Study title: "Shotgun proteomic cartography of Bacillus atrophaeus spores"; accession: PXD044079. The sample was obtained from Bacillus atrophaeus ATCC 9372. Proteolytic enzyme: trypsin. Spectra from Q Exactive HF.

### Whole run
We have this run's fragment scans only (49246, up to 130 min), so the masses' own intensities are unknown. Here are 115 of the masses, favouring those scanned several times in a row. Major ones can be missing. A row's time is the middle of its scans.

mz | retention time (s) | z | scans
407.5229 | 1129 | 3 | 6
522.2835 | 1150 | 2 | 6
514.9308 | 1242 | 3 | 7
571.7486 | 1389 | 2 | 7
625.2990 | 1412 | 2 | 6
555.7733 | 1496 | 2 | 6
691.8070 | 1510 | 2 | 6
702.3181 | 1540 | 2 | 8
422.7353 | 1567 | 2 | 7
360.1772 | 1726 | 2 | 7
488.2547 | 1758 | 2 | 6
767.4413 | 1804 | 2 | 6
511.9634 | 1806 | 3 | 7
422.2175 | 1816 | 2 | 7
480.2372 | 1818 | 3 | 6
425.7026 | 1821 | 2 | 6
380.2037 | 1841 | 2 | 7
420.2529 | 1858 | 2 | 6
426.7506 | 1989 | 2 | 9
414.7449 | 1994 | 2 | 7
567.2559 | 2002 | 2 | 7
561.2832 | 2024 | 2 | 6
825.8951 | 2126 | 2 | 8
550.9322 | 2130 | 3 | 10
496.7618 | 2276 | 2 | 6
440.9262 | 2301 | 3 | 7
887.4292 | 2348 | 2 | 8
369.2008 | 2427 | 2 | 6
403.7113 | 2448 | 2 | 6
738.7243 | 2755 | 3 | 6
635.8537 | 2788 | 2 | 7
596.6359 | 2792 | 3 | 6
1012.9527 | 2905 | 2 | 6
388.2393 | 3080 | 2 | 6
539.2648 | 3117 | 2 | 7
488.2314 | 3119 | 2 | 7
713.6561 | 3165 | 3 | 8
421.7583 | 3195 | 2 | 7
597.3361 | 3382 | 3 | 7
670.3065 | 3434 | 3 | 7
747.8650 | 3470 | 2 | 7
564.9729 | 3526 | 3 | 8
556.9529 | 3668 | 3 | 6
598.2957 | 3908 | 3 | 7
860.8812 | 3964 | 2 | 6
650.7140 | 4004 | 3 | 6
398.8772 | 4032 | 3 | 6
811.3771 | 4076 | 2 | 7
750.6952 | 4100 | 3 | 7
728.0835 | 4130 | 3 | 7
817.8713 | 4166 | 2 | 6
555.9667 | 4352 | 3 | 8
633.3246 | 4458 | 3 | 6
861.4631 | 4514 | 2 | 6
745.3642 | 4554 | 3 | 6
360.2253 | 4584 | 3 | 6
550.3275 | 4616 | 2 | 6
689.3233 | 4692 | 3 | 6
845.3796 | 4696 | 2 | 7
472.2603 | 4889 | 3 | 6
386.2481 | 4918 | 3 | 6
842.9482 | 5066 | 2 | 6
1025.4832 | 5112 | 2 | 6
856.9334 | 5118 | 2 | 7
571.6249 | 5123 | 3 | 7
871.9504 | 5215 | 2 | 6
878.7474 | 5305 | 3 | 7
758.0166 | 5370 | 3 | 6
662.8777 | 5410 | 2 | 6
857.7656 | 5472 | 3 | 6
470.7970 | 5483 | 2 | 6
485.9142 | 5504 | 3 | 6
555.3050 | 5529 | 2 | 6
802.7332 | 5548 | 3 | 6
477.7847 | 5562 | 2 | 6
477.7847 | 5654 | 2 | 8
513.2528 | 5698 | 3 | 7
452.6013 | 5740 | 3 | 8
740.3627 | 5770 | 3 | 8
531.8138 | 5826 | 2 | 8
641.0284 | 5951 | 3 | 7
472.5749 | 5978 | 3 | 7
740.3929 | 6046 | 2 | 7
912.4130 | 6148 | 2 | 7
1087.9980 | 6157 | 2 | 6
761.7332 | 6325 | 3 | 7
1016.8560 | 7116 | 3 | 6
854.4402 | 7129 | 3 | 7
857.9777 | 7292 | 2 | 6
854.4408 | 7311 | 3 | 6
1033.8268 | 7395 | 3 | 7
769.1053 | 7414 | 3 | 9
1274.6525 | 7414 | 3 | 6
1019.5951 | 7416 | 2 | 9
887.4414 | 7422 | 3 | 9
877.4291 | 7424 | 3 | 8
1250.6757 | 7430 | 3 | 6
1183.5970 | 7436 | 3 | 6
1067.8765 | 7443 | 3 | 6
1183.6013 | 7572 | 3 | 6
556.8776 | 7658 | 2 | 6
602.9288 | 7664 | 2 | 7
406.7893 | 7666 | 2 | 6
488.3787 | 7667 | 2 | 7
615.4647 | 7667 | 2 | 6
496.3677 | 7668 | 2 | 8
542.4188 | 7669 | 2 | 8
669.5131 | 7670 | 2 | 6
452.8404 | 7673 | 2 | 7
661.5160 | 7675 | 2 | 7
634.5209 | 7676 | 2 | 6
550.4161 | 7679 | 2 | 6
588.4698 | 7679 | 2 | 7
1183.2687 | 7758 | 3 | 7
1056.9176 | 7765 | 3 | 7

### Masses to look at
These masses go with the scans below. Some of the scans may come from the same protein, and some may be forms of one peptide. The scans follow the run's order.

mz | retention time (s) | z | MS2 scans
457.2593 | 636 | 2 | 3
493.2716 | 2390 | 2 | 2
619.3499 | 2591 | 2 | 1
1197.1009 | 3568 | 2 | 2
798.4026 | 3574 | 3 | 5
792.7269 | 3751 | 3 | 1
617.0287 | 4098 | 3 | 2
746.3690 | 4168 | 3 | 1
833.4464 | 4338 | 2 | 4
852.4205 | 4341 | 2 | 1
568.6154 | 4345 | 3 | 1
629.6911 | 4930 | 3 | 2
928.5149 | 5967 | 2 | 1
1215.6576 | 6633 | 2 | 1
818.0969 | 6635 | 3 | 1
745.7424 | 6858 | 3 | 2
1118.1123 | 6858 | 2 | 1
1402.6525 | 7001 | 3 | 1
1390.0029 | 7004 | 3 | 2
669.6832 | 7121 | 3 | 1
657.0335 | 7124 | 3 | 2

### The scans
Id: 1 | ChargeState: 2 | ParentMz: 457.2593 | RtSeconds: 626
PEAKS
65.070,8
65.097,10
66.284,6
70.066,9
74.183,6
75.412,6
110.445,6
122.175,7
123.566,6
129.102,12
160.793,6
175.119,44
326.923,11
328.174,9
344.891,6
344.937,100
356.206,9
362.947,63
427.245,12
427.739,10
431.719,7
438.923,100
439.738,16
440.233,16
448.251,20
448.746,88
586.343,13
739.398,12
Call: GGGRKPWR [90%]
What each peak is: 70.066 [imm(P)], 175.119 [y1+], 328.174 [b4+], 448.251 [p-H2O++], 448.746 [p-NH3++], 586.343 [y4+], 739.398 [b7+]

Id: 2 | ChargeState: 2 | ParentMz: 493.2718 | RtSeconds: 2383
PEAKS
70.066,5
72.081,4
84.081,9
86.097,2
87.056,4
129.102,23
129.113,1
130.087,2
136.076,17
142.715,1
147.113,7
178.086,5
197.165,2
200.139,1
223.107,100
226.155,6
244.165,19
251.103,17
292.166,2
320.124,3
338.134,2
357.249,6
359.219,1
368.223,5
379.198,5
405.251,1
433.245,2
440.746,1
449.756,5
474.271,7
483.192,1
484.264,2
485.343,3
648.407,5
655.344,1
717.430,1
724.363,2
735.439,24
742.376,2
Call: SYSYKLPK [99%]
What each peak is: 70.066 [imm(P)], 84.081 [imm(K-NH3)], 86.097 [imm(L/I)], 129.102 [y1-H2O+], 130.087 [y1-NH3+], 136.076 [imm(Y)], 147.113 [y1+], 223.107 [a2+], 226.155 [y2-H2O+], 244.165 [y2+], 251.103 [b2+], 292.166 [internal YK], 320.124 [b3-H2O+], 338.134 [b3+], 357.249 [y3+], 359.219 [y6-H2O++], 368.223 [y6++], 379.198 [internal SYK], 405.251 [internal YKL], 440.746 [y7-H2O++], 449.756 [y7++], 483.192 [b4-H2O+], 484.264 [p-H2O++], 485.343 [y4+], 648.407 [y5+], 717.430 [y6-H2O+], 724.363 [b6-H2O+], 735.439 [y6+], 742.376 [b6+]

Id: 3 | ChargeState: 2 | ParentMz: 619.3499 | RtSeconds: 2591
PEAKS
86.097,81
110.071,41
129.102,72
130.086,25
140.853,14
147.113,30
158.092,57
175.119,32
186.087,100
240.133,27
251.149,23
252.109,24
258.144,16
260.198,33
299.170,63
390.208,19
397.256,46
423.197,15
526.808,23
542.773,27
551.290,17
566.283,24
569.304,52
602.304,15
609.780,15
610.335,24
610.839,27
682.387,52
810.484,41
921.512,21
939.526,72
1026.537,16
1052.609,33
Call: NAIEKIGDHLK [99%]
What each peak is: 86.097 [imm(L/I)], 110.071 [imm(H)], 129.102 [y1-H2O+], 130.086 [y1-NH3+], 147.113 [y1+], 158.092 [a2+], 186.087 [b2+], 240.133 [internal EK-H2O], 251.149 [internal HL], 258.144 [internal EK], 260.198 [y2+], 299.170 [b3+], 397.256 [y3+], 423.197 [internal IGDH], 526.808 [y9++], 551.290 [y5-H2O+], 569.304 [y5+], 610.839 [p-NH3++], 682.387 [y6+], 810.484 [y7+], 921.512 [y8-H2O+], 939.526 [y8+], 1052.609 [y9+]

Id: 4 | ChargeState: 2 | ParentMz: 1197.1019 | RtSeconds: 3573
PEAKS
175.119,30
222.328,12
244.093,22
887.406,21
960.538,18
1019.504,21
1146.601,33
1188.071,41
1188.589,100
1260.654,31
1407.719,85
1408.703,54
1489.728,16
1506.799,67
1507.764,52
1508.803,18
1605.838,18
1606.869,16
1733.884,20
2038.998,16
Call: ENISSEQVVFNGEASKEEIKR [90%]
What each peak is: 175.119 [y1+], 244.093 [b2+], 887.406 [b8+], 960.538 [y8+], 1146.601 [y10+], 1188.589 [p-NH3++], 1260.654 [y11+], 1407.719 [y12+], 1506.799 [y13+], 1605.838 [y14+], 1733.884 [y15+]

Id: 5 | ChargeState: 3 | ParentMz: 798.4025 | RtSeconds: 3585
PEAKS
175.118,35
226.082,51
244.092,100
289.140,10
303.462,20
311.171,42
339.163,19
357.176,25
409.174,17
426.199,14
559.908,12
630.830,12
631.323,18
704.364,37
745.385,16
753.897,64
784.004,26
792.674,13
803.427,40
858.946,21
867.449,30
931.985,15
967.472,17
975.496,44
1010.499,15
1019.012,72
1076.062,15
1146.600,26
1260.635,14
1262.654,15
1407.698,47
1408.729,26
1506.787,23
The same neutral mass as scan 4, in a different charge state and at about the same time. Recurring here: scan 4's b2+, y1+, y10+, y11+ and y13+.
Call: ENISSEQVVFNGEASKEEIKR [99%]
What each peak is: 175.118 [y1+], 226.082 [b2-H2O+], 244.092 [b2+], 339.163 [b3-H2O+], 357.176 [b3+], 426.199 [b4-H2O+], 630.830 [y11++], 704.364 [y12++], 745.385 [y13-NH3++], 753.897 [y13++], 803.427 [y14++], 858.946 [y15-NH3++], 867.449 [y15++], 931.985 [y16++], 975.496 [y17++], 1010.499 [y18-NH3++], 1019.012 [y18++], 1146.600 [y10+], 1260.635 [y11+], 1506.787 [y13+]

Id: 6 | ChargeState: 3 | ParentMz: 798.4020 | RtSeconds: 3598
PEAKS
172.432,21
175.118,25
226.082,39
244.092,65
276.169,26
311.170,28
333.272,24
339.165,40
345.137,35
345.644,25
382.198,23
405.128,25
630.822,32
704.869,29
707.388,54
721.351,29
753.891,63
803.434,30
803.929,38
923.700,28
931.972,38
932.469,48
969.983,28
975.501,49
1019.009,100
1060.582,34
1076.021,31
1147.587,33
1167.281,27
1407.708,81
The same precursor as scan 5 and at about the same time. Recurring here: scan 5's b2+, y1+, y11++, y13++, y14++, y16++, y17++ and y18++.
Call: ENISSEQVVFNGEASKEEIKR [90%]
What each peak is: 175.118 [y1+], 226.082 [b2-H2O+], 244.092 [b2+], 339.165 [b3-H2O+], 345.137 [internal SEQ], 630.822 [y11++], 753.891 [y13++], 803.434 [y14++], 803.929 [y14++ M+1], 931.972 [y16++], 932.469 [y16++ M+1], 975.501 [y17++], 1019.009 [y18++], 1407.708 [y12+]

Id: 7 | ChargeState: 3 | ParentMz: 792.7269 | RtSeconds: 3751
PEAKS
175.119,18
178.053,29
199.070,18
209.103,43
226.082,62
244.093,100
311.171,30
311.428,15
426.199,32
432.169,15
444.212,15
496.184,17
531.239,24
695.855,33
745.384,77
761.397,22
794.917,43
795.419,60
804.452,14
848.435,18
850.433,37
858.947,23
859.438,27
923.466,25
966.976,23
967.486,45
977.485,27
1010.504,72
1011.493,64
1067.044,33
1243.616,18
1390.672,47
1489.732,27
Compared with scan 6, the neutral mass is about 17.03 Da lighter. Recurring here: scan 6's b2+ and y1+. Moved by the same mass, divided by the ion's charge: scan 6's y12+ to 1390.672, y13++ to 745.384, y14++ to 794.917, y16++ to 923.466, y17++ to 966.976.
Call: ENISSEQVVFN[-17.0265]GEASKEEIKR [65%]; or none of these [35%]
What each peak is: 175.119 [y1+], 226.082 [b2-H2O+], 244.093 [b2+], 426.199 [b4-H2O+], 432.169 [internal SSEQ], 444.212 [b4+], 531.239 [b5+], 695.855 [y12++], 745.384 [y13++], 794.917 [y14++], 795.419 [y14++ M+1], 850.433 [y15-NH3++], 858.947 [y15++], 923.466 [y16++], 966.976 [y17++], 967.486 [y17++ M+1], 1010.504 [y18++], 1067.044 [y19++], 1243.616 [y11+], 1390.672 [y12+]

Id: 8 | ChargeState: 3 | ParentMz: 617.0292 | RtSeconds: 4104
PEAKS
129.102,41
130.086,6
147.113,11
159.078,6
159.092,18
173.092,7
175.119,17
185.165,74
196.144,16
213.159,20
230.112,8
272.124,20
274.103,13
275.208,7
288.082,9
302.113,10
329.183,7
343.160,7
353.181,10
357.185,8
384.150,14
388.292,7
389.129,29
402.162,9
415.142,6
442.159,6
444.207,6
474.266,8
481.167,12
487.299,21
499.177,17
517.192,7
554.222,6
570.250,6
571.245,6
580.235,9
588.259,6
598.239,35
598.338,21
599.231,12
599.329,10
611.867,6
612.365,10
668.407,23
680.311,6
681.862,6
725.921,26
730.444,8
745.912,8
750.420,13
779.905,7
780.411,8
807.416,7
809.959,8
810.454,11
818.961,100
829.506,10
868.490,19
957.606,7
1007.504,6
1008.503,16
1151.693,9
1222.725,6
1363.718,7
Call: IVWDIAGHKVVNELKK [99%]
What each peak is: 129.102 [y1-H2O+], 130.086 [y1-NH3+], 147.113 [y1+], 159.092 [imm(W)], 185.165 [a2+], 213.159 [b2+], 275.208 [y2+], 302.113 [internal WD], 343.160 [internal VNE], 388.292 [y3+], 611.867 [y11++], 612.365 [y11++ M+1], 668.407 [y12++], 725.921 [y13++], 730.444 [y6+], 809.959 [y14-H2O++], 810.454 [y14-NH3++], 818.961 [y14++], 829.506 [y7+], 868.490 [y15++], 957.606 [y8+], 1151.693 [y10+], 1222.725 [y11+]

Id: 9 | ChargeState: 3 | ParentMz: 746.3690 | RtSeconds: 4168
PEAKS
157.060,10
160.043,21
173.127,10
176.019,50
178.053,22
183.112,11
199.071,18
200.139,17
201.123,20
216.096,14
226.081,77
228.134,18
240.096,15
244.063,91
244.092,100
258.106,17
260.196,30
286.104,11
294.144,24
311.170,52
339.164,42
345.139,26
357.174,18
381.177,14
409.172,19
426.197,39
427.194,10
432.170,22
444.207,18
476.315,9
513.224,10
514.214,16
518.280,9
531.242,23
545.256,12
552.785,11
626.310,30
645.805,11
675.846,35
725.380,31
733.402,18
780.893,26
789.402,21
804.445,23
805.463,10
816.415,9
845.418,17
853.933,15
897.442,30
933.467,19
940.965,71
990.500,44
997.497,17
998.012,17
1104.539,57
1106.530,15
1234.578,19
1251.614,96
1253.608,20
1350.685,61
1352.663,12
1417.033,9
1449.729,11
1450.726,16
Compared with scan 6, this peptide measures about 156.10 Da lighter. The peaks in common include scan 6's b2+. Shifted by that mass, divided by the ion's charge: that scan's y11++ to 552.785 (y10++ here), y12+ to 1251.614 (y11+ here), y13++ to 675.846 (y12++ here), y14++ to 725.380 (y13++ here), y16++ to 853.933 (y15++ here).
Call: ENISSEQVVFNGEASKEEIK [99%]
What each peak is: 173.127 [internal IS-CO], 183.112 [internal IS-H2O], 200.139 [internal NI-CO], 201.123 [internal IS], 216.096 [a2+], 226.081 [b2-H2O+], 228.134 [internal NI], 240.096 [internal EQ-H2O], 244.092 [b2+], 258.106 [internal EQ], 260.196 [y2+], 339.164 [b3-H2O+], 345.139 [internal SEQ], 357.174 [b3+], 426.197 [b4-H2O+], 432.170 [internal SSEQ], 444.207 [b4+], 513.224 [b5-H2O+], 514.214 [b5-NH3+], 518.280 [y4+], 531.242 [b5+], 552.785 [y10++], 626.310 [y11++], 675.846 [y12++], 725.380 [y13++], 733.402 [y6+], 780.893 [y14-NH3++], 789.402 [y14++], 804.445 [y7+], 845.418 [y15-NH3++], 853.933 [y15++], 897.442 [y16++], 940.965 [y17++], 990.500 [y9+], 997.497 [y18++], 1104.539 [y10+], 1234.578 [y11-NH3+], 1251.614 [y11+], 1350.685 [y12+], 1449.729 [y13+], 1450.726 [y13+ M+1]

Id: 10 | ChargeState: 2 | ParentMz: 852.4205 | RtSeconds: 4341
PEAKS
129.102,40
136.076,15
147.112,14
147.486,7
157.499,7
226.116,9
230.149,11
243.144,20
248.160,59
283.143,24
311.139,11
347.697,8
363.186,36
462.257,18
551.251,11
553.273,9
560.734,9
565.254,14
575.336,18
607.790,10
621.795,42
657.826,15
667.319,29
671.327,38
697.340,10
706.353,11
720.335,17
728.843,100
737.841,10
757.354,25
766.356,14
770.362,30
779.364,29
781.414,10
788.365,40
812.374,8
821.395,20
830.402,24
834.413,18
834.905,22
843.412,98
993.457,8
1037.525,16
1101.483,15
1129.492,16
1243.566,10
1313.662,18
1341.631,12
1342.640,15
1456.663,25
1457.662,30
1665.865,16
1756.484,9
Call: FYNKNPDLVLVDTK, carrying a calcium ion in place of two protons (+37.947 Da) at an undetermined site [90%]
What each peak is: 129.102 [y1-H2O+], 136.076 [imm(Y)], 147.112 [y1+], 230.149 [y2-H2O+], 243.144 [internal NK], 248.160 [y2+], 283.143 [a2+], 311.139 [b2+], 363.186 [y3+], 462.257 [y4+], 553.273 [b4+], 565.254 [b9++], 575.336 [y5+], 621.795 [b10++], 667.319 [b5+], 671.327 [b11++], 697.340 [y12++], 720.335 [b12-NH3++], 728.843 [b12++], 770.362 [b13-H2O++], 779.364 [b13++], 843.412 [p-H2O++], 1037.525 [y9+], 1129.492 [b9+], 1341.631 [b11+], 1342.640 [b11+ M+1], 1456.663 [b12+], 1457.662 [b12+ M+1]

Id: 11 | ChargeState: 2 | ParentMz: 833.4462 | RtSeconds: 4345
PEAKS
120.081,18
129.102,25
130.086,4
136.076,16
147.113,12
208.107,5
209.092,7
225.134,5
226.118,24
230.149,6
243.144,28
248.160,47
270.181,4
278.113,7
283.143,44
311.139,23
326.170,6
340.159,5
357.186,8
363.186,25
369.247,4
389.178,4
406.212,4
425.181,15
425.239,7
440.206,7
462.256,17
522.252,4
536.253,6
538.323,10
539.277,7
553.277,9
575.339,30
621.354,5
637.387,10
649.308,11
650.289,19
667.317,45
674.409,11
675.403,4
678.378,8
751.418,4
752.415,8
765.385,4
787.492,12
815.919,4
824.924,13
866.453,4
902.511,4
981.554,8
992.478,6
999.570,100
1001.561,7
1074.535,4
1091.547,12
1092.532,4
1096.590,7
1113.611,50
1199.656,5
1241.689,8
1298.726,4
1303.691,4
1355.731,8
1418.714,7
Against scan 10, this peptide measures about 37.95 Da lighter. Shared peaks include that scan's b2+, b4+, b5+, y1+, y2+, y3+, y4+ and y5+. Shifted by that mass, divided by the ion's charge: that scan's b9+ to 1091.547, b11+ to 1303.691, b12+ to 1418.714, y9+ to 999.570, y12++ to 678.378.
Call: FYNKNPDLVLVDTK [99%]
What each peak is: 120.081 [imm(F)], 129.102 [y1-H2O+], 130.086 [y1-NH3+], 136.076 [imm(Y)], 147.113 [y1+], 230.149 [y2-H2O+], 243.144 [internal NK], 248.160 [y2+], 278.113 [internal YN], 283.143 [a2+], 311.139 [b2+], 326.170 [internal PDL], 357.186 [internal NKN], 363.186 [y3+], 425.181 [b3+], 425.239 [internal PDLV], 440.206 [b7++], 462.256 [y4+], 536.253 [b4-NH3+], 538.323 [internal PDLVL], 553.277 [b4+], 575.339 [y5+], 621.354 [y11++], 637.387 [internal PDLVLV], 649.308 [b5-H2O+], 650.289 [b5-NH3+], 667.317 [b5+], 674.409 [y6+], 678.378 [y12++], 787.492 [y7+], 824.924 [p-NH3++], 902.511 [y8+], 981.554 [y9-H2O+], 992.478 [b8+], 999.570 [y9+], 1074.535 [b9-NH3+], 1091.547 [b9+], 1096.590 [y10-NH3+], 1113.611 [y10+], 1241.689 [y11+], 1303.691 [b11+], 1355.731 [y12+], 1418.714 [b12+]

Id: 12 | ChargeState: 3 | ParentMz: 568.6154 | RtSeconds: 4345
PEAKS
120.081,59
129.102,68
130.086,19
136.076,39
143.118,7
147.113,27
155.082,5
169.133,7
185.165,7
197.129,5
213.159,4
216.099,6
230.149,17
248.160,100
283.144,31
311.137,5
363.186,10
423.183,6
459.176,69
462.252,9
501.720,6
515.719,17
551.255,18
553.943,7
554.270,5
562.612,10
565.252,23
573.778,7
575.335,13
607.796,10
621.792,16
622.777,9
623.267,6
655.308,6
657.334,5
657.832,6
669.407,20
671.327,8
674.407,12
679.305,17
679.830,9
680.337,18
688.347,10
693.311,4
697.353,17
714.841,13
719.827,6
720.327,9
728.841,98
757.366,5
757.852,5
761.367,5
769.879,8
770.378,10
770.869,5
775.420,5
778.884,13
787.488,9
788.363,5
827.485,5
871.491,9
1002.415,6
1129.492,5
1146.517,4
Same neutral mass as scan 10, in a different charge state and at about the same time. Recurring here: scan 10's b11++, b12++, y1+, y2+, y3+, y4+, y5+ and y12++.
Call: FYNKNPDLVLVDTK, carrying a calcium ion in place of two protons (+37.947 Da) at an undetermined site [90%]
What each peak is: 120.081 [imm(F)], 129.102 [y1-H2O+], 130.086 [y1-NH3+], 136.076 [imm(Y)], 147.113 [y1+], 185.165 [internal LV-CO], 213.159 [internal LV], 230.149 [y2-H2O+], 248.160 [y2+], 283.144 [a2+], 311.137 [b2+], 363.186 [y3+], 459.176 [b7++], 462.252 [y4+], 515.719 [b8++], 562.612 [p-H2O+++], 565.252 [b9++], 575.335 [y5+], 621.792 [b10++], 671.327 [b11++], 674.407 [y6+], 688.347 [y12-H2O++], 697.353 [y12++], 720.327 [b12-NH3++], 728.841 [b12++], 769.879 [y13-H2O++], 770.378 [y13-NH3++], 778.884 [y13++], 787.488 [y7+], 1129.492 [b9+]

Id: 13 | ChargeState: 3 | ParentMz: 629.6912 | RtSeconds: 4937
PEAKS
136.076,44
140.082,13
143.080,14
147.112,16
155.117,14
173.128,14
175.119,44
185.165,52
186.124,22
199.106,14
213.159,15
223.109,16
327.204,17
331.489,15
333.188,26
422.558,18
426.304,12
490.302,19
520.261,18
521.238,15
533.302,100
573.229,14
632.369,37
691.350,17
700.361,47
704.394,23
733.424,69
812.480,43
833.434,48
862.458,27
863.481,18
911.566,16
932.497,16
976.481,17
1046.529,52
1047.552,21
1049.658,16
Call: KALIVTADVNETVSLSAR [99%]
What each peak is: 175.119 [y1+], 333.188 [y3+], 426.304 [b4+], 533.302 [y5+], 632.369 [y6+], 733.424 [y7+], 812.480 [b8+], 862.458 [y8+], 911.566 [b9+]

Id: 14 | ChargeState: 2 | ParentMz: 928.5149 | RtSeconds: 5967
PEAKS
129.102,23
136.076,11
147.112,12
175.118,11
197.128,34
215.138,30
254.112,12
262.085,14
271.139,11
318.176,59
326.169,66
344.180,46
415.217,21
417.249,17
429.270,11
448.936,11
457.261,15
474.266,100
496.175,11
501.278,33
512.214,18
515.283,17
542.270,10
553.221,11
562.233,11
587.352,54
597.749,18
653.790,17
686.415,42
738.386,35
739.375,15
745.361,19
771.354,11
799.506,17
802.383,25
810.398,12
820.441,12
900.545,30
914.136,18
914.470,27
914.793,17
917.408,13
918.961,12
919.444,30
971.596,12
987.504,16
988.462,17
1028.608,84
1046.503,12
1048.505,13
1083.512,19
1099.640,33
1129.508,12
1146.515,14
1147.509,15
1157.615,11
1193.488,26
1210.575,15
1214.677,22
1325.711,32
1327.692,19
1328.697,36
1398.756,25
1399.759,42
Call: ITEIANN[+0.9840]AGATIVIGVGGGK [95%]
What each peak is: 129.102 [y1-H2O+], 147.112 [y1+], 197.128 [b2-H2O+], 215.138 [b2+], 271.139 [internal GVGG], 318.176 [y4+], 326.169 [b3-H2O+], 344.180 [b3+], 415.217 [internal TEIA], 417.249 [y5+], 429.270 [a4+], 457.261 [b4+], 474.266 [y6+], 587.352 [y7+], 686.415 [y8+], 739.375 [b7-H2O+], 799.506 [y9+], 810.398 [b8-H2O+], 900.545 [y10+], 971.596 [y11+], 1028.608 [y12+], 1099.640 [y13+], 1214.677 [y14+], 1328.697 [y15+], 1399.759 [y16+]

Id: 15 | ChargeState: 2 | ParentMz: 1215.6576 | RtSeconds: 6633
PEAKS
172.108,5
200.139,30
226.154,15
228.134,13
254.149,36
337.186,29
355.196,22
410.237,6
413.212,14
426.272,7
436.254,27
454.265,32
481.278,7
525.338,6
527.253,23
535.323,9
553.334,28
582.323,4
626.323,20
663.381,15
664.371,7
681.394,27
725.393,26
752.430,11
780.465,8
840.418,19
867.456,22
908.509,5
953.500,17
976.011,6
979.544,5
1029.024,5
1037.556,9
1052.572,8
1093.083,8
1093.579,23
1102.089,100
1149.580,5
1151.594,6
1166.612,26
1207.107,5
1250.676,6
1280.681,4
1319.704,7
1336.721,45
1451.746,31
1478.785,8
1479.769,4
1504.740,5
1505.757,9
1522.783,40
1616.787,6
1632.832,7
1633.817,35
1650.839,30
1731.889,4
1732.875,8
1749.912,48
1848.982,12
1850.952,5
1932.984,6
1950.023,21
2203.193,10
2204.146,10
Call: NIPGVTVVQADGINVLDVVNHEK [99%]
What each peak is: 200.139 [a2+], 228.134 [b2+], 254.149 [internal PGV], 355.196 [internal PGVT], 413.212 [y3+], 454.265 [internal PGVTV], 481.278 [b5+], 527.253 [y4+], 553.334 [internal PGVTVV], 582.323 [b6+], 626.323 [y5+], 663.381 [b7-H2O+], 664.371 [b7-NH3+], 681.394 [b7+], 725.393 [y6+], 780.465 [b8+], 840.418 [y7+], 908.509 [b9+], 953.500 [y8+], 979.544 [b10+], 1052.572 [y9+], 1093.083 [y21-H2O++], 1093.579 [y21-NH3++], 1102.089 [y21++], 1149.580 [y10-NH3+], 1151.594 [b12+], 1166.612 [y10+], 1319.704 [y12-NH3+], 1336.721 [y12+], 1451.746 [y13+], 1505.757 [y14-NH3+], 1522.783 [y14+], 1632.832 [y15-H2O+], 1633.817 [y15-NH3+], 1650.839 [y15+], 1731.889 [y16-H2O+], 1732.875 [y16-NH3+], 1749.912 [y16+], 1848.982 [y17+], 1932.984 [y18-NH3+], 1950.023 [y18+], 2203.193 [y21+]

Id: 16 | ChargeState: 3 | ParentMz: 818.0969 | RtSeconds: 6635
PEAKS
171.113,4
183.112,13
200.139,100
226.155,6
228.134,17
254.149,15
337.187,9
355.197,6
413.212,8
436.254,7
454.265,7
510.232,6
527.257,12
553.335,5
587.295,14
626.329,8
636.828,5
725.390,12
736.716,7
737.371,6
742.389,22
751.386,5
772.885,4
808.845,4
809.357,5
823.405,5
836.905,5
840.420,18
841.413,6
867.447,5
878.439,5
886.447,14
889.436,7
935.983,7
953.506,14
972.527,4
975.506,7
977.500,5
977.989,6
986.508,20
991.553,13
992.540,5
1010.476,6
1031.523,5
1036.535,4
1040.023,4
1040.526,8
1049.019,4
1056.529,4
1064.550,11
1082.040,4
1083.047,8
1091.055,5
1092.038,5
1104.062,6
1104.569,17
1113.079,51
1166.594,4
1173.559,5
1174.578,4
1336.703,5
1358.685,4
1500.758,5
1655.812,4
Relative to scan 15, the neutral mass is about 21.97 Da heavier. Shared peaks include that scan's b2+, y3+, y4+, y5+, y6+, y7+, y8+ and y12+. Shifted by that mass, divided by the ion's charge: that scan's y21++ to 1113.079.
Call: NIPGVTVVQADGINVLDVVNHEK plus a sodium ion in place of a proton (+21.982 Da), site not determined [90%]
What each peak is: 171.113 [internal GI], 200.139 [a2+], 228.134 [b2+], 254.149 [internal PGV], 355.197 [internal PGVT], 413.212 [y3+], 454.265 [internal PGVTV], 510.232 [y4-NH3+], 527.257 [y4+], 553.335 [internal PGVTVV], 626.329 [y5+], 725.390 [y6+], 737.371 [y13++], 742.389 [y21+++], 772.885 [y14++], 836.905 [y15++], 840.420 [y7+], 886.447 [y16++], 935.983 [y17++], 953.506 [y8+], 977.500 [y18-H2O++], 977.989 [y18-NH3++], 986.508 [y18++], 1064.550 [y20++], 1104.062 [y21-H2O++], 1104.569 [y21-NH3++], 1113.079 [y21++], 1336.703 [y12+], 1655.812 [y15-NH3+]

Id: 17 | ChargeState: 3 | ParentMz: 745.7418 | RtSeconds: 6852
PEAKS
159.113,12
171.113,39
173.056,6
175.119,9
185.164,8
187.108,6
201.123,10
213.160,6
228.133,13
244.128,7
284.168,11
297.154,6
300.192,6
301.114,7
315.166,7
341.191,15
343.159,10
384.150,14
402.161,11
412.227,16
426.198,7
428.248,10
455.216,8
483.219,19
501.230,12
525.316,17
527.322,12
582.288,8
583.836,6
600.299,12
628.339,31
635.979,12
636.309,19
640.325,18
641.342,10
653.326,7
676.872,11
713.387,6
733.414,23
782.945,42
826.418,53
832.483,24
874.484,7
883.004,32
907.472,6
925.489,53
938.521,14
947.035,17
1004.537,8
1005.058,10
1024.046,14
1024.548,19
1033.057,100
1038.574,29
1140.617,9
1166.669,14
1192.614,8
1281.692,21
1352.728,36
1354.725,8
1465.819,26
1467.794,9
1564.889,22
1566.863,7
Call: GIGDQTVVIADKIVWDIAGHK [99%]
What each peak is: 171.113 [b2+], 173.056 [internal GD], 185.164 [internal VI-CO], 201.123 [internal TV], 213.160 [internal VI], 228.133 [b3+], 244.128 [internal DK], 284.168 [y2+], 300.192 [internal TVV], 301.114 [internal GDQ], 315.166 [a4+], 341.191 [y3+], 343.159 [b4+], 402.161 [internal GDQT], 412.227 [y4+], 428.248 [internal QTVV], 525.316 [y5+], 583.836 [y10++], 641.342 [y11++], 653.326 [b7-H2O+], 676.872 [y12++], 733.414 [y13++], 782.945 [y14++], 826.418 [y7+], 832.483 [y15++], 874.484 [y16-NH3++], 883.004 [y16++], 907.472 [y8-H2O+], 925.489 [y8+], 938.521 [y17-NH3++], 947.035 [y17++], 1004.537 [y18++], 1024.046 [y19-H2O++], 1024.548 [y19-NH3++], 1033.057 [y19++], 1038.574 [y9+], 1166.669 [y10+], 1281.692 [y11+], 1352.728 [y12+], 1465.819 [y13+], 1564.889 [y14+]

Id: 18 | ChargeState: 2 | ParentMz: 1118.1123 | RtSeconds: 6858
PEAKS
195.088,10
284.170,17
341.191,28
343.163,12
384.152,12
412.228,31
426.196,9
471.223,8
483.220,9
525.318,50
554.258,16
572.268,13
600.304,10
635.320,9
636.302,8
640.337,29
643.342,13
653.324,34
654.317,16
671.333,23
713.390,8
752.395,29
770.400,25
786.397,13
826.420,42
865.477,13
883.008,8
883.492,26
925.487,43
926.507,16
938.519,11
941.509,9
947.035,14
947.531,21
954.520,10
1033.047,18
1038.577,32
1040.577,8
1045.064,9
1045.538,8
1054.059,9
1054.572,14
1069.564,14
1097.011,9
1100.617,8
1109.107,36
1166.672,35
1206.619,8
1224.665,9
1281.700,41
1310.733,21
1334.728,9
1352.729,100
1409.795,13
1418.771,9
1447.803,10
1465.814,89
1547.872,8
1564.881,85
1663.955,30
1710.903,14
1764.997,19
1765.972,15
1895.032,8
The same neutral mass as scan 17, in a different charge state and at about the same time. Recurring here: scan 17's y10+, y11+, y12+, y13+, y14+, y16++, y17++ and y19++.
Call: GIGDQTVVIADKIVWDIAGHK [99%]
What each peak is: 195.088 [internal GH], 284.170 [y2+], 341.191 [y3+], 343.163 [b4+], 412.228 [y4+], 471.223 [b5+], 525.318 [y5+], 554.258 [b6-H2O+], 572.268 [b6+], 640.337 [y6+], 643.342 [a7+], 653.324 [b7-H2O+], 654.317 [b7-NH3+], 671.333 [b7+], 752.395 [b8-H2O+], 770.400 [b8+], 826.420 [y7+], 865.477 [b9-H2O+], 883.008 [y16++], 883.492 [b9+], 925.487 [y8+], 938.519 [y17-NH3++], 947.035 [y17++], 947.531 [y17++ M+1], 954.520 [b10+], 1033.047 [y19++], 1038.577 [y9+], 1045.064 [b20++], 1069.564 [b11+], 1109.107 [p-H2O++], 1166.672 [y10+], 1281.700 [y11+], 1310.733 [b13+], 1334.728 [y12-H2O+], 1352.729 [y12+], 1409.795 [b14+], 1447.803 [y13-H2O+], 1465.814 [y13+], 1547.872 [y14-NH3+], 1564.881 [y14+], 1663.955 [y15+], 1710.903 [b16+], 1764.997 [y16+], 1895.032 [b18+]

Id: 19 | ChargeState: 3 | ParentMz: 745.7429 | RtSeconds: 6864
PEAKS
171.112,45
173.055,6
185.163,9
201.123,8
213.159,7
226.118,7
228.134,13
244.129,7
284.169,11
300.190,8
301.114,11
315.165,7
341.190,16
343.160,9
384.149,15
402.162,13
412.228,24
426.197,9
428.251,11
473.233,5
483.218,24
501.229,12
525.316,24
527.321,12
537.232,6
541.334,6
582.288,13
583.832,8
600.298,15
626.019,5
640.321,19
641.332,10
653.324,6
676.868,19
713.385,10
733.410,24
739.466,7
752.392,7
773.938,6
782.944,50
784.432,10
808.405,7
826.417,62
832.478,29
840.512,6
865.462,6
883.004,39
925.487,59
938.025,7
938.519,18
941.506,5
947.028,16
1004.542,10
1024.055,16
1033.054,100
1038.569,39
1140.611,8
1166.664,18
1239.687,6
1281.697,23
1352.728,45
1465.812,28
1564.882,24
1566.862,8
Same neutral mass as scan 18, at another charge and at about the same time. Recurring here: scan 18's y10+, y11+, y12+, y13+, y14+, y16++, y17++ and y19++.
Call: GIGDQTVVIADKIVWDIAGHK [99%]
What each peak is: 171.112 [b2+], 173.055 [internal GD], 185.163 [internal VI-CO], 201.123 [internal TV], 213.159 [internal VI], 228.134 [b3+], 244.129 [internal DK], 284.169 [y2+], 300.190 [internal TVV], 301.114 [internal GDQ], 315.165 [a4+], 341.190 [y3+], 343.160 [b4+], 402.162 [internal GDQT], 412.228 [y4+], 428.251 [internal QTVV], 525.316 [y5+], 583.832 [y10++], 653.324 [b7-H2O+], 676.868 [y12++], 733.410 [y13++], 752.392 [b8-H2O+], 773.938 [y14-H2O++], 782.944 [y14++], 808.405 [y7-H2O+], 826.417 [y7+], 832.478 [y15++], 883.004 [y16++], 925.487 [y8+], 938.025 [y17-H2O++], 938.519 [y17-NH3++], 947.028 [y17++], 1004.542 [y18++], 1024.055 [y19-H2O++], 1033.054 [y19++], 1038.569 [y9+], 1166.664 [y10+], 1281.697 [y11+], 1352.728 [y12+], 1465.812 [y13+], 1564.882 [y14+]

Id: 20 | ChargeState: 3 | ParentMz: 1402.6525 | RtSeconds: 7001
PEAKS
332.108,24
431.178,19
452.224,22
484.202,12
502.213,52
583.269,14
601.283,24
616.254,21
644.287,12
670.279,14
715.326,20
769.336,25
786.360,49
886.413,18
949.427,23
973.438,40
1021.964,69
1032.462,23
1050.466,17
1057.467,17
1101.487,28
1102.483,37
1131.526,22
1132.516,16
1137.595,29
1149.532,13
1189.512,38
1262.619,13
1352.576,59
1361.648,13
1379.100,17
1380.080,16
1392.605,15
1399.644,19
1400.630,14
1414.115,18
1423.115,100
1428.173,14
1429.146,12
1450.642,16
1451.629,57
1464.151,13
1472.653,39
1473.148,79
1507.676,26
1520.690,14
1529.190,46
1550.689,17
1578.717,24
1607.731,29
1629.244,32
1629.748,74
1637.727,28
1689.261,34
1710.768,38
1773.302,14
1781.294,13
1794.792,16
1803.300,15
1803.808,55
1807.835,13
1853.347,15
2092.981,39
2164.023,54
Call: AVSDEVNAYTVIVPTAASTDAPTSGLSVVYSESGTFENYR with a calcium ion in place of two protons (+37.947 Da) (unlocalised) [90%]
What each peak is: 332.108 [internal SDE], 431.178 [internal VSDE], 452.224 [y3+], 484.202 [b5-H2O+], 502.213 [b5+], 583.269 [b6-H2O+], 601.283 [b6+], 715.326 [b7+], 769.336 [b8-NH3+], 786.360 [b8+], 886.413 [y7+], 949.427 [b9+], 973.438 [y8+], 1032.462 [b10-H2O+], 1050.466 [b10+], 1102.483 [y9+], 1131.526 [b11-H2O+], 1132.516 [b11-NH3+], 1149.532 [b11+], 1189.512 [y10+], 1262.619 [b12+], 1352.576 [y11+], 1414.115 [y27-H2O++], 1423.115 [y27++], 1451.629 [y12+], 1464.151 [y28-NH3++], 1472.653 [y28++], 1473.148 [y28++ M+1], 1520.690 [y29-NH3++], 1529.190 [y29++], 1550.689 [y13+], 1578.717 [y30++], 1629.244 [y31++], 1629.748 [y31++ M+1], 1637.727 [y14+], 1710.768 [y32++], 1794.792 [y34-NH3++], 1803.300 [y34++], 1803.808 [y34++ M+1], 1807.835 [y16+], 2092.981 [y19+], 2164.023 [y20+]

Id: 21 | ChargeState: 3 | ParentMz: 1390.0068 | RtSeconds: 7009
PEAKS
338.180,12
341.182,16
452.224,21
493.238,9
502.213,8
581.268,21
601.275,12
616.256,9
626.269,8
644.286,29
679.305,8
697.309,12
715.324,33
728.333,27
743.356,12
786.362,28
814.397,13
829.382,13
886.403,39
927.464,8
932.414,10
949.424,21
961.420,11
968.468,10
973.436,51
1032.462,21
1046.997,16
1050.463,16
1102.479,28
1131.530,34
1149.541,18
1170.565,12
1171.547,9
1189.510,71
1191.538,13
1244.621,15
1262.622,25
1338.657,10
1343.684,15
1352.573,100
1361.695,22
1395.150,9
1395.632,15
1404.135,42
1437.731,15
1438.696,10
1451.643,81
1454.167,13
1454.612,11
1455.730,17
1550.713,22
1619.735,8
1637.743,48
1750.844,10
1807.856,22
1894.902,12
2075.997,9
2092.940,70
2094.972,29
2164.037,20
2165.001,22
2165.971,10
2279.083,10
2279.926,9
Relative to scan 20, this peptide measures about 37.94 Da lighter. The peaks in common include scan 20's y9+, y10+, y11+, y12+, y13+, y14+, y16+ and y20+. Moved by the same mass, divided by the ion's charge: scan 20's y27++ to 1404.135.
Call: AVSDEVNAYTVIVPTAASTDAPTSGLSVVYSESGTFENYR [99%]
What each peak is: 338.180 [y2+], 341.182 [internal PTAA], 452.224 [y3+], 502.213 [b5+], 581.268 [y4+], 601.275 [b6+], 697.309 [b7-H2O+], 715.324 [b7+], 728.333 [y5+], 786.362 [b8+], 829.382 [y6+], 886.403 [y7+], 949.424 [b9+], 973.436 [y8+], 1032.462 [b10-H2O+], 1046.997 [y19++], 1050.463 [b10+], 1102.479 [y9+], 1131.530 [b11-H2O+], 1149.541 [b11+], 1189.510 [y10+], 1244.621 [b12-H2O+], 1262.622 [b12+], 1343.684 [b13-H2O+], 1352.573 [y11+], 1361.695 [b13+], 1395.150 [y27-H2O++], 1395.632 [y27-NH3++], 1404.135 [y27++], 1451.643 [y12+], 1550.713 [y13+], 1619.735 [y14-H2O+], 1637.743 [y14+], 1750.844 [y15+], 1807.856 [y16+], 2075.997 [b21+], 2164.037 [y20+]

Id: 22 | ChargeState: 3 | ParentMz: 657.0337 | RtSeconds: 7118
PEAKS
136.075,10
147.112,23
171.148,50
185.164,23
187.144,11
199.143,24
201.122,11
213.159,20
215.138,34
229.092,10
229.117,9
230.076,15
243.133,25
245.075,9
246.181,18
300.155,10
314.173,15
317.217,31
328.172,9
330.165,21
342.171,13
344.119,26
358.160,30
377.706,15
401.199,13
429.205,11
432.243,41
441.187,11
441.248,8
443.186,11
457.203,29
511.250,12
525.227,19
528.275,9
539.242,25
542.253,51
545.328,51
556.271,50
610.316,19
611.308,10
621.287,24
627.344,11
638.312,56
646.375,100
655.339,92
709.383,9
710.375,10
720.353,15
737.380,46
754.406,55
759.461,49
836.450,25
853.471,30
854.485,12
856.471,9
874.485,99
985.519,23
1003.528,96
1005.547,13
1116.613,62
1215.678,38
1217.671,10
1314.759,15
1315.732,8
Call: VVDNNIVVLEDLTLDAVK [99%]
What each peak is: 147.112 [y1+], 171.148 [a2+], 185.164 [internal IV-CO], 187.144 [internal LT-CO], 199.143 [b2+], 201.122 [internal DL-CO], 213.159 [internal IV], 215.138 [internal LT], 229.092 [internal NN], 229.117 [internal DL], 230.076 [internal DN], 243.133 [internal LE], 245.075 [internal ED], 246.181 [y2+], 300.155 [internal LDA], 314.173 [b3+], 317.217 [y3+], 330.165 [internal DLT], 344.119 [internal DNN], 358.160 [internal LED], 401.199 [internal TLDA], 432.243 [y4+], 443.186 [internal VDNN], 457.203 [internal DNNI], 525.227 [b5-NH3+], 542.253 [b5+], 545.328 [y5+], 627.344 [a6+], 638.312 [b6-NH3+], 646.375 [y6+], 655.339 [b6+], 737.380 [b7-NH3+], 754.406 [b7+], 759.461 [y7+], 836.450 [b8-NH3+], 853.471 [b8+], 856.471 [y8-H2O+], 874.485 [y8+], 985.519 [y9-H2O+], 1003.528 [y9+], 1116.613 [y10+], 1215.678 [y11+]

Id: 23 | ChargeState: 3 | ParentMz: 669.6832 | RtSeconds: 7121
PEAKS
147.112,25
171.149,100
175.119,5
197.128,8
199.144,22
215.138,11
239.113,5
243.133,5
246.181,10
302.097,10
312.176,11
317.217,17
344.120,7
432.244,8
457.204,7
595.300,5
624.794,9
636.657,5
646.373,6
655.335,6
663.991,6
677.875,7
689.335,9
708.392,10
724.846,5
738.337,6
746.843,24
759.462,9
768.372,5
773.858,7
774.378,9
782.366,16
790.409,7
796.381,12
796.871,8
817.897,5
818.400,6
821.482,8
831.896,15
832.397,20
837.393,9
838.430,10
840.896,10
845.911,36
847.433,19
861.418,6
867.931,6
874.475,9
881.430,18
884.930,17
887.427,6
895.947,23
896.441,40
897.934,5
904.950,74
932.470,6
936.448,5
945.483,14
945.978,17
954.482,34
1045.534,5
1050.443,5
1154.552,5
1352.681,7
Compared with scan 22, the neutral mass is about 37.95 Da heavier. The peaks in common include scan 22's b6+, y1+, y2+, y3+, y4+, y6+, y7+ and y8+. Shifted by that mass: that scan's y10+ to 1154.552.
Call: VVDNNIVVLEDLTLDAVK plus a calcium ion in place of two protons (+37.947 Da), site not determined [90%]
What each peak is: 147.112 [y1+], 171.149 [a2+], 197.128 [internal LT-H2O], 199.144 [b2+], 215.138 [internal LT], 246.181 [y2+], 317.217 [y3+], 344.120 [internal DNN], 432.244 [y4+], 457.204 [internal DNNI], 636.657 [y17+++], 646.373 [y6+], 655.335 [b6+], 759.462 [y7+], 790.409 [y14++], 838.430 [y15-H2O++], 847.433 [y15++], 874.475 [y8+], 895.947 [y16-H2O++], 896.441 [y16-NH3++], 904.950 [y16++], 945.483 [y17-H2O++], 945.978 [y17-NH3++], 954.482 [y17++], 1154.552 [y10+], 1352.681 [y12+]

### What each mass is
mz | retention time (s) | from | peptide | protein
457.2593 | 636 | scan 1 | GGGRKPWR | rplD
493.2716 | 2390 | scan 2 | SYSYKLPK | rplD
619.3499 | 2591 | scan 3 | NAIEKIGDHLK | gldA
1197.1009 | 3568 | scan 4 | ENISSEQVVFNGEASKEEIKR | gldA
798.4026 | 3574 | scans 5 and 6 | ENISSEQVVFNGEASKEEIKR | gldA
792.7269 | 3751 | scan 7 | ENISSEQVVFN[-17.0265]GEASKEEIKR (uncertain) | gldA, if the peptide is right
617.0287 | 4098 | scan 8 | IVWDIAGHKVVNELKK | gldA
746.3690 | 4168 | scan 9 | ENISSEQVVFNGEASKEEIK | gldA
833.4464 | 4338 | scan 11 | FYNKNPDLVLVDTK | gldA
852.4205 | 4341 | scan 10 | FYNKNPDLVLVDTK with a calcium ion in place of two protons (+37.947 Da) (unlocalised) | gldA
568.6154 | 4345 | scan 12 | FYNKNPDLVLVDTK, carrying a calcium ion in place of two protons (+37.947 Da) at an undetermined site | gldA
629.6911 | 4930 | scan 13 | KALIVTADVNETVSLSAR | rplD
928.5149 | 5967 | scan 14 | ITEIANN[+0.9840]AGATIVIGVGGGK | gldA
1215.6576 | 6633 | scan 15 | NIPGVTVVQADGINVLDVVNHEK | rplD
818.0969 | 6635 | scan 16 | NIPGVTVVQADGINVLDVVNHEK + a sodium ion in place of a proton (+21.982 Da) (site open) | rplD
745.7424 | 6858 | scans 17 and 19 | GIGDQTVVIADKIVWDIAGHK | gldA
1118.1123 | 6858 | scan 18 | GIGDQTVVIADKIVWDIAGHK | gldA
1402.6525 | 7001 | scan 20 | AVSDEVNAYTVIVPTAASTDAPTSGLSVVYSESGTFENYR, carrying a calcium ion in place of two protons (+37.947 Da) at an undetermined site | gldA
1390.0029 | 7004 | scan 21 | AVSDEVNAYTVIVPTAASTDAPTSGLSVVYSESGTFENYR | gldA
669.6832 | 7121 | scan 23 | VVDNNIVVLEDLTLDAVK, carrying a calcium ion in place of two protons (+37.947 Da) at an undetermined site | rplD
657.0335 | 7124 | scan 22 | VVDNNIVVLEDLTLDAVK | rplD

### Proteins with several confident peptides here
- Scans 1, 2, 13, 15, 16, 22 and 23: 5 peptides of Large ribosomal subunit protein uL4 (rplD, A0ABM5M3N9). These scans cover residues 59-66, 96-103, 118-135 and 151-191 of its 207 residues.
- Scans 3, 4, 5, 6, 8, 9, 10, 11, 12, 14, 17, 18, 19, 20 and 21: 8 peptides of Glycerol dehydrogenase (gldA, A0ABM5LTC0). These scans cover residues 51-130 and 137-190 of its 403 residues. Scan 7 may belong here too.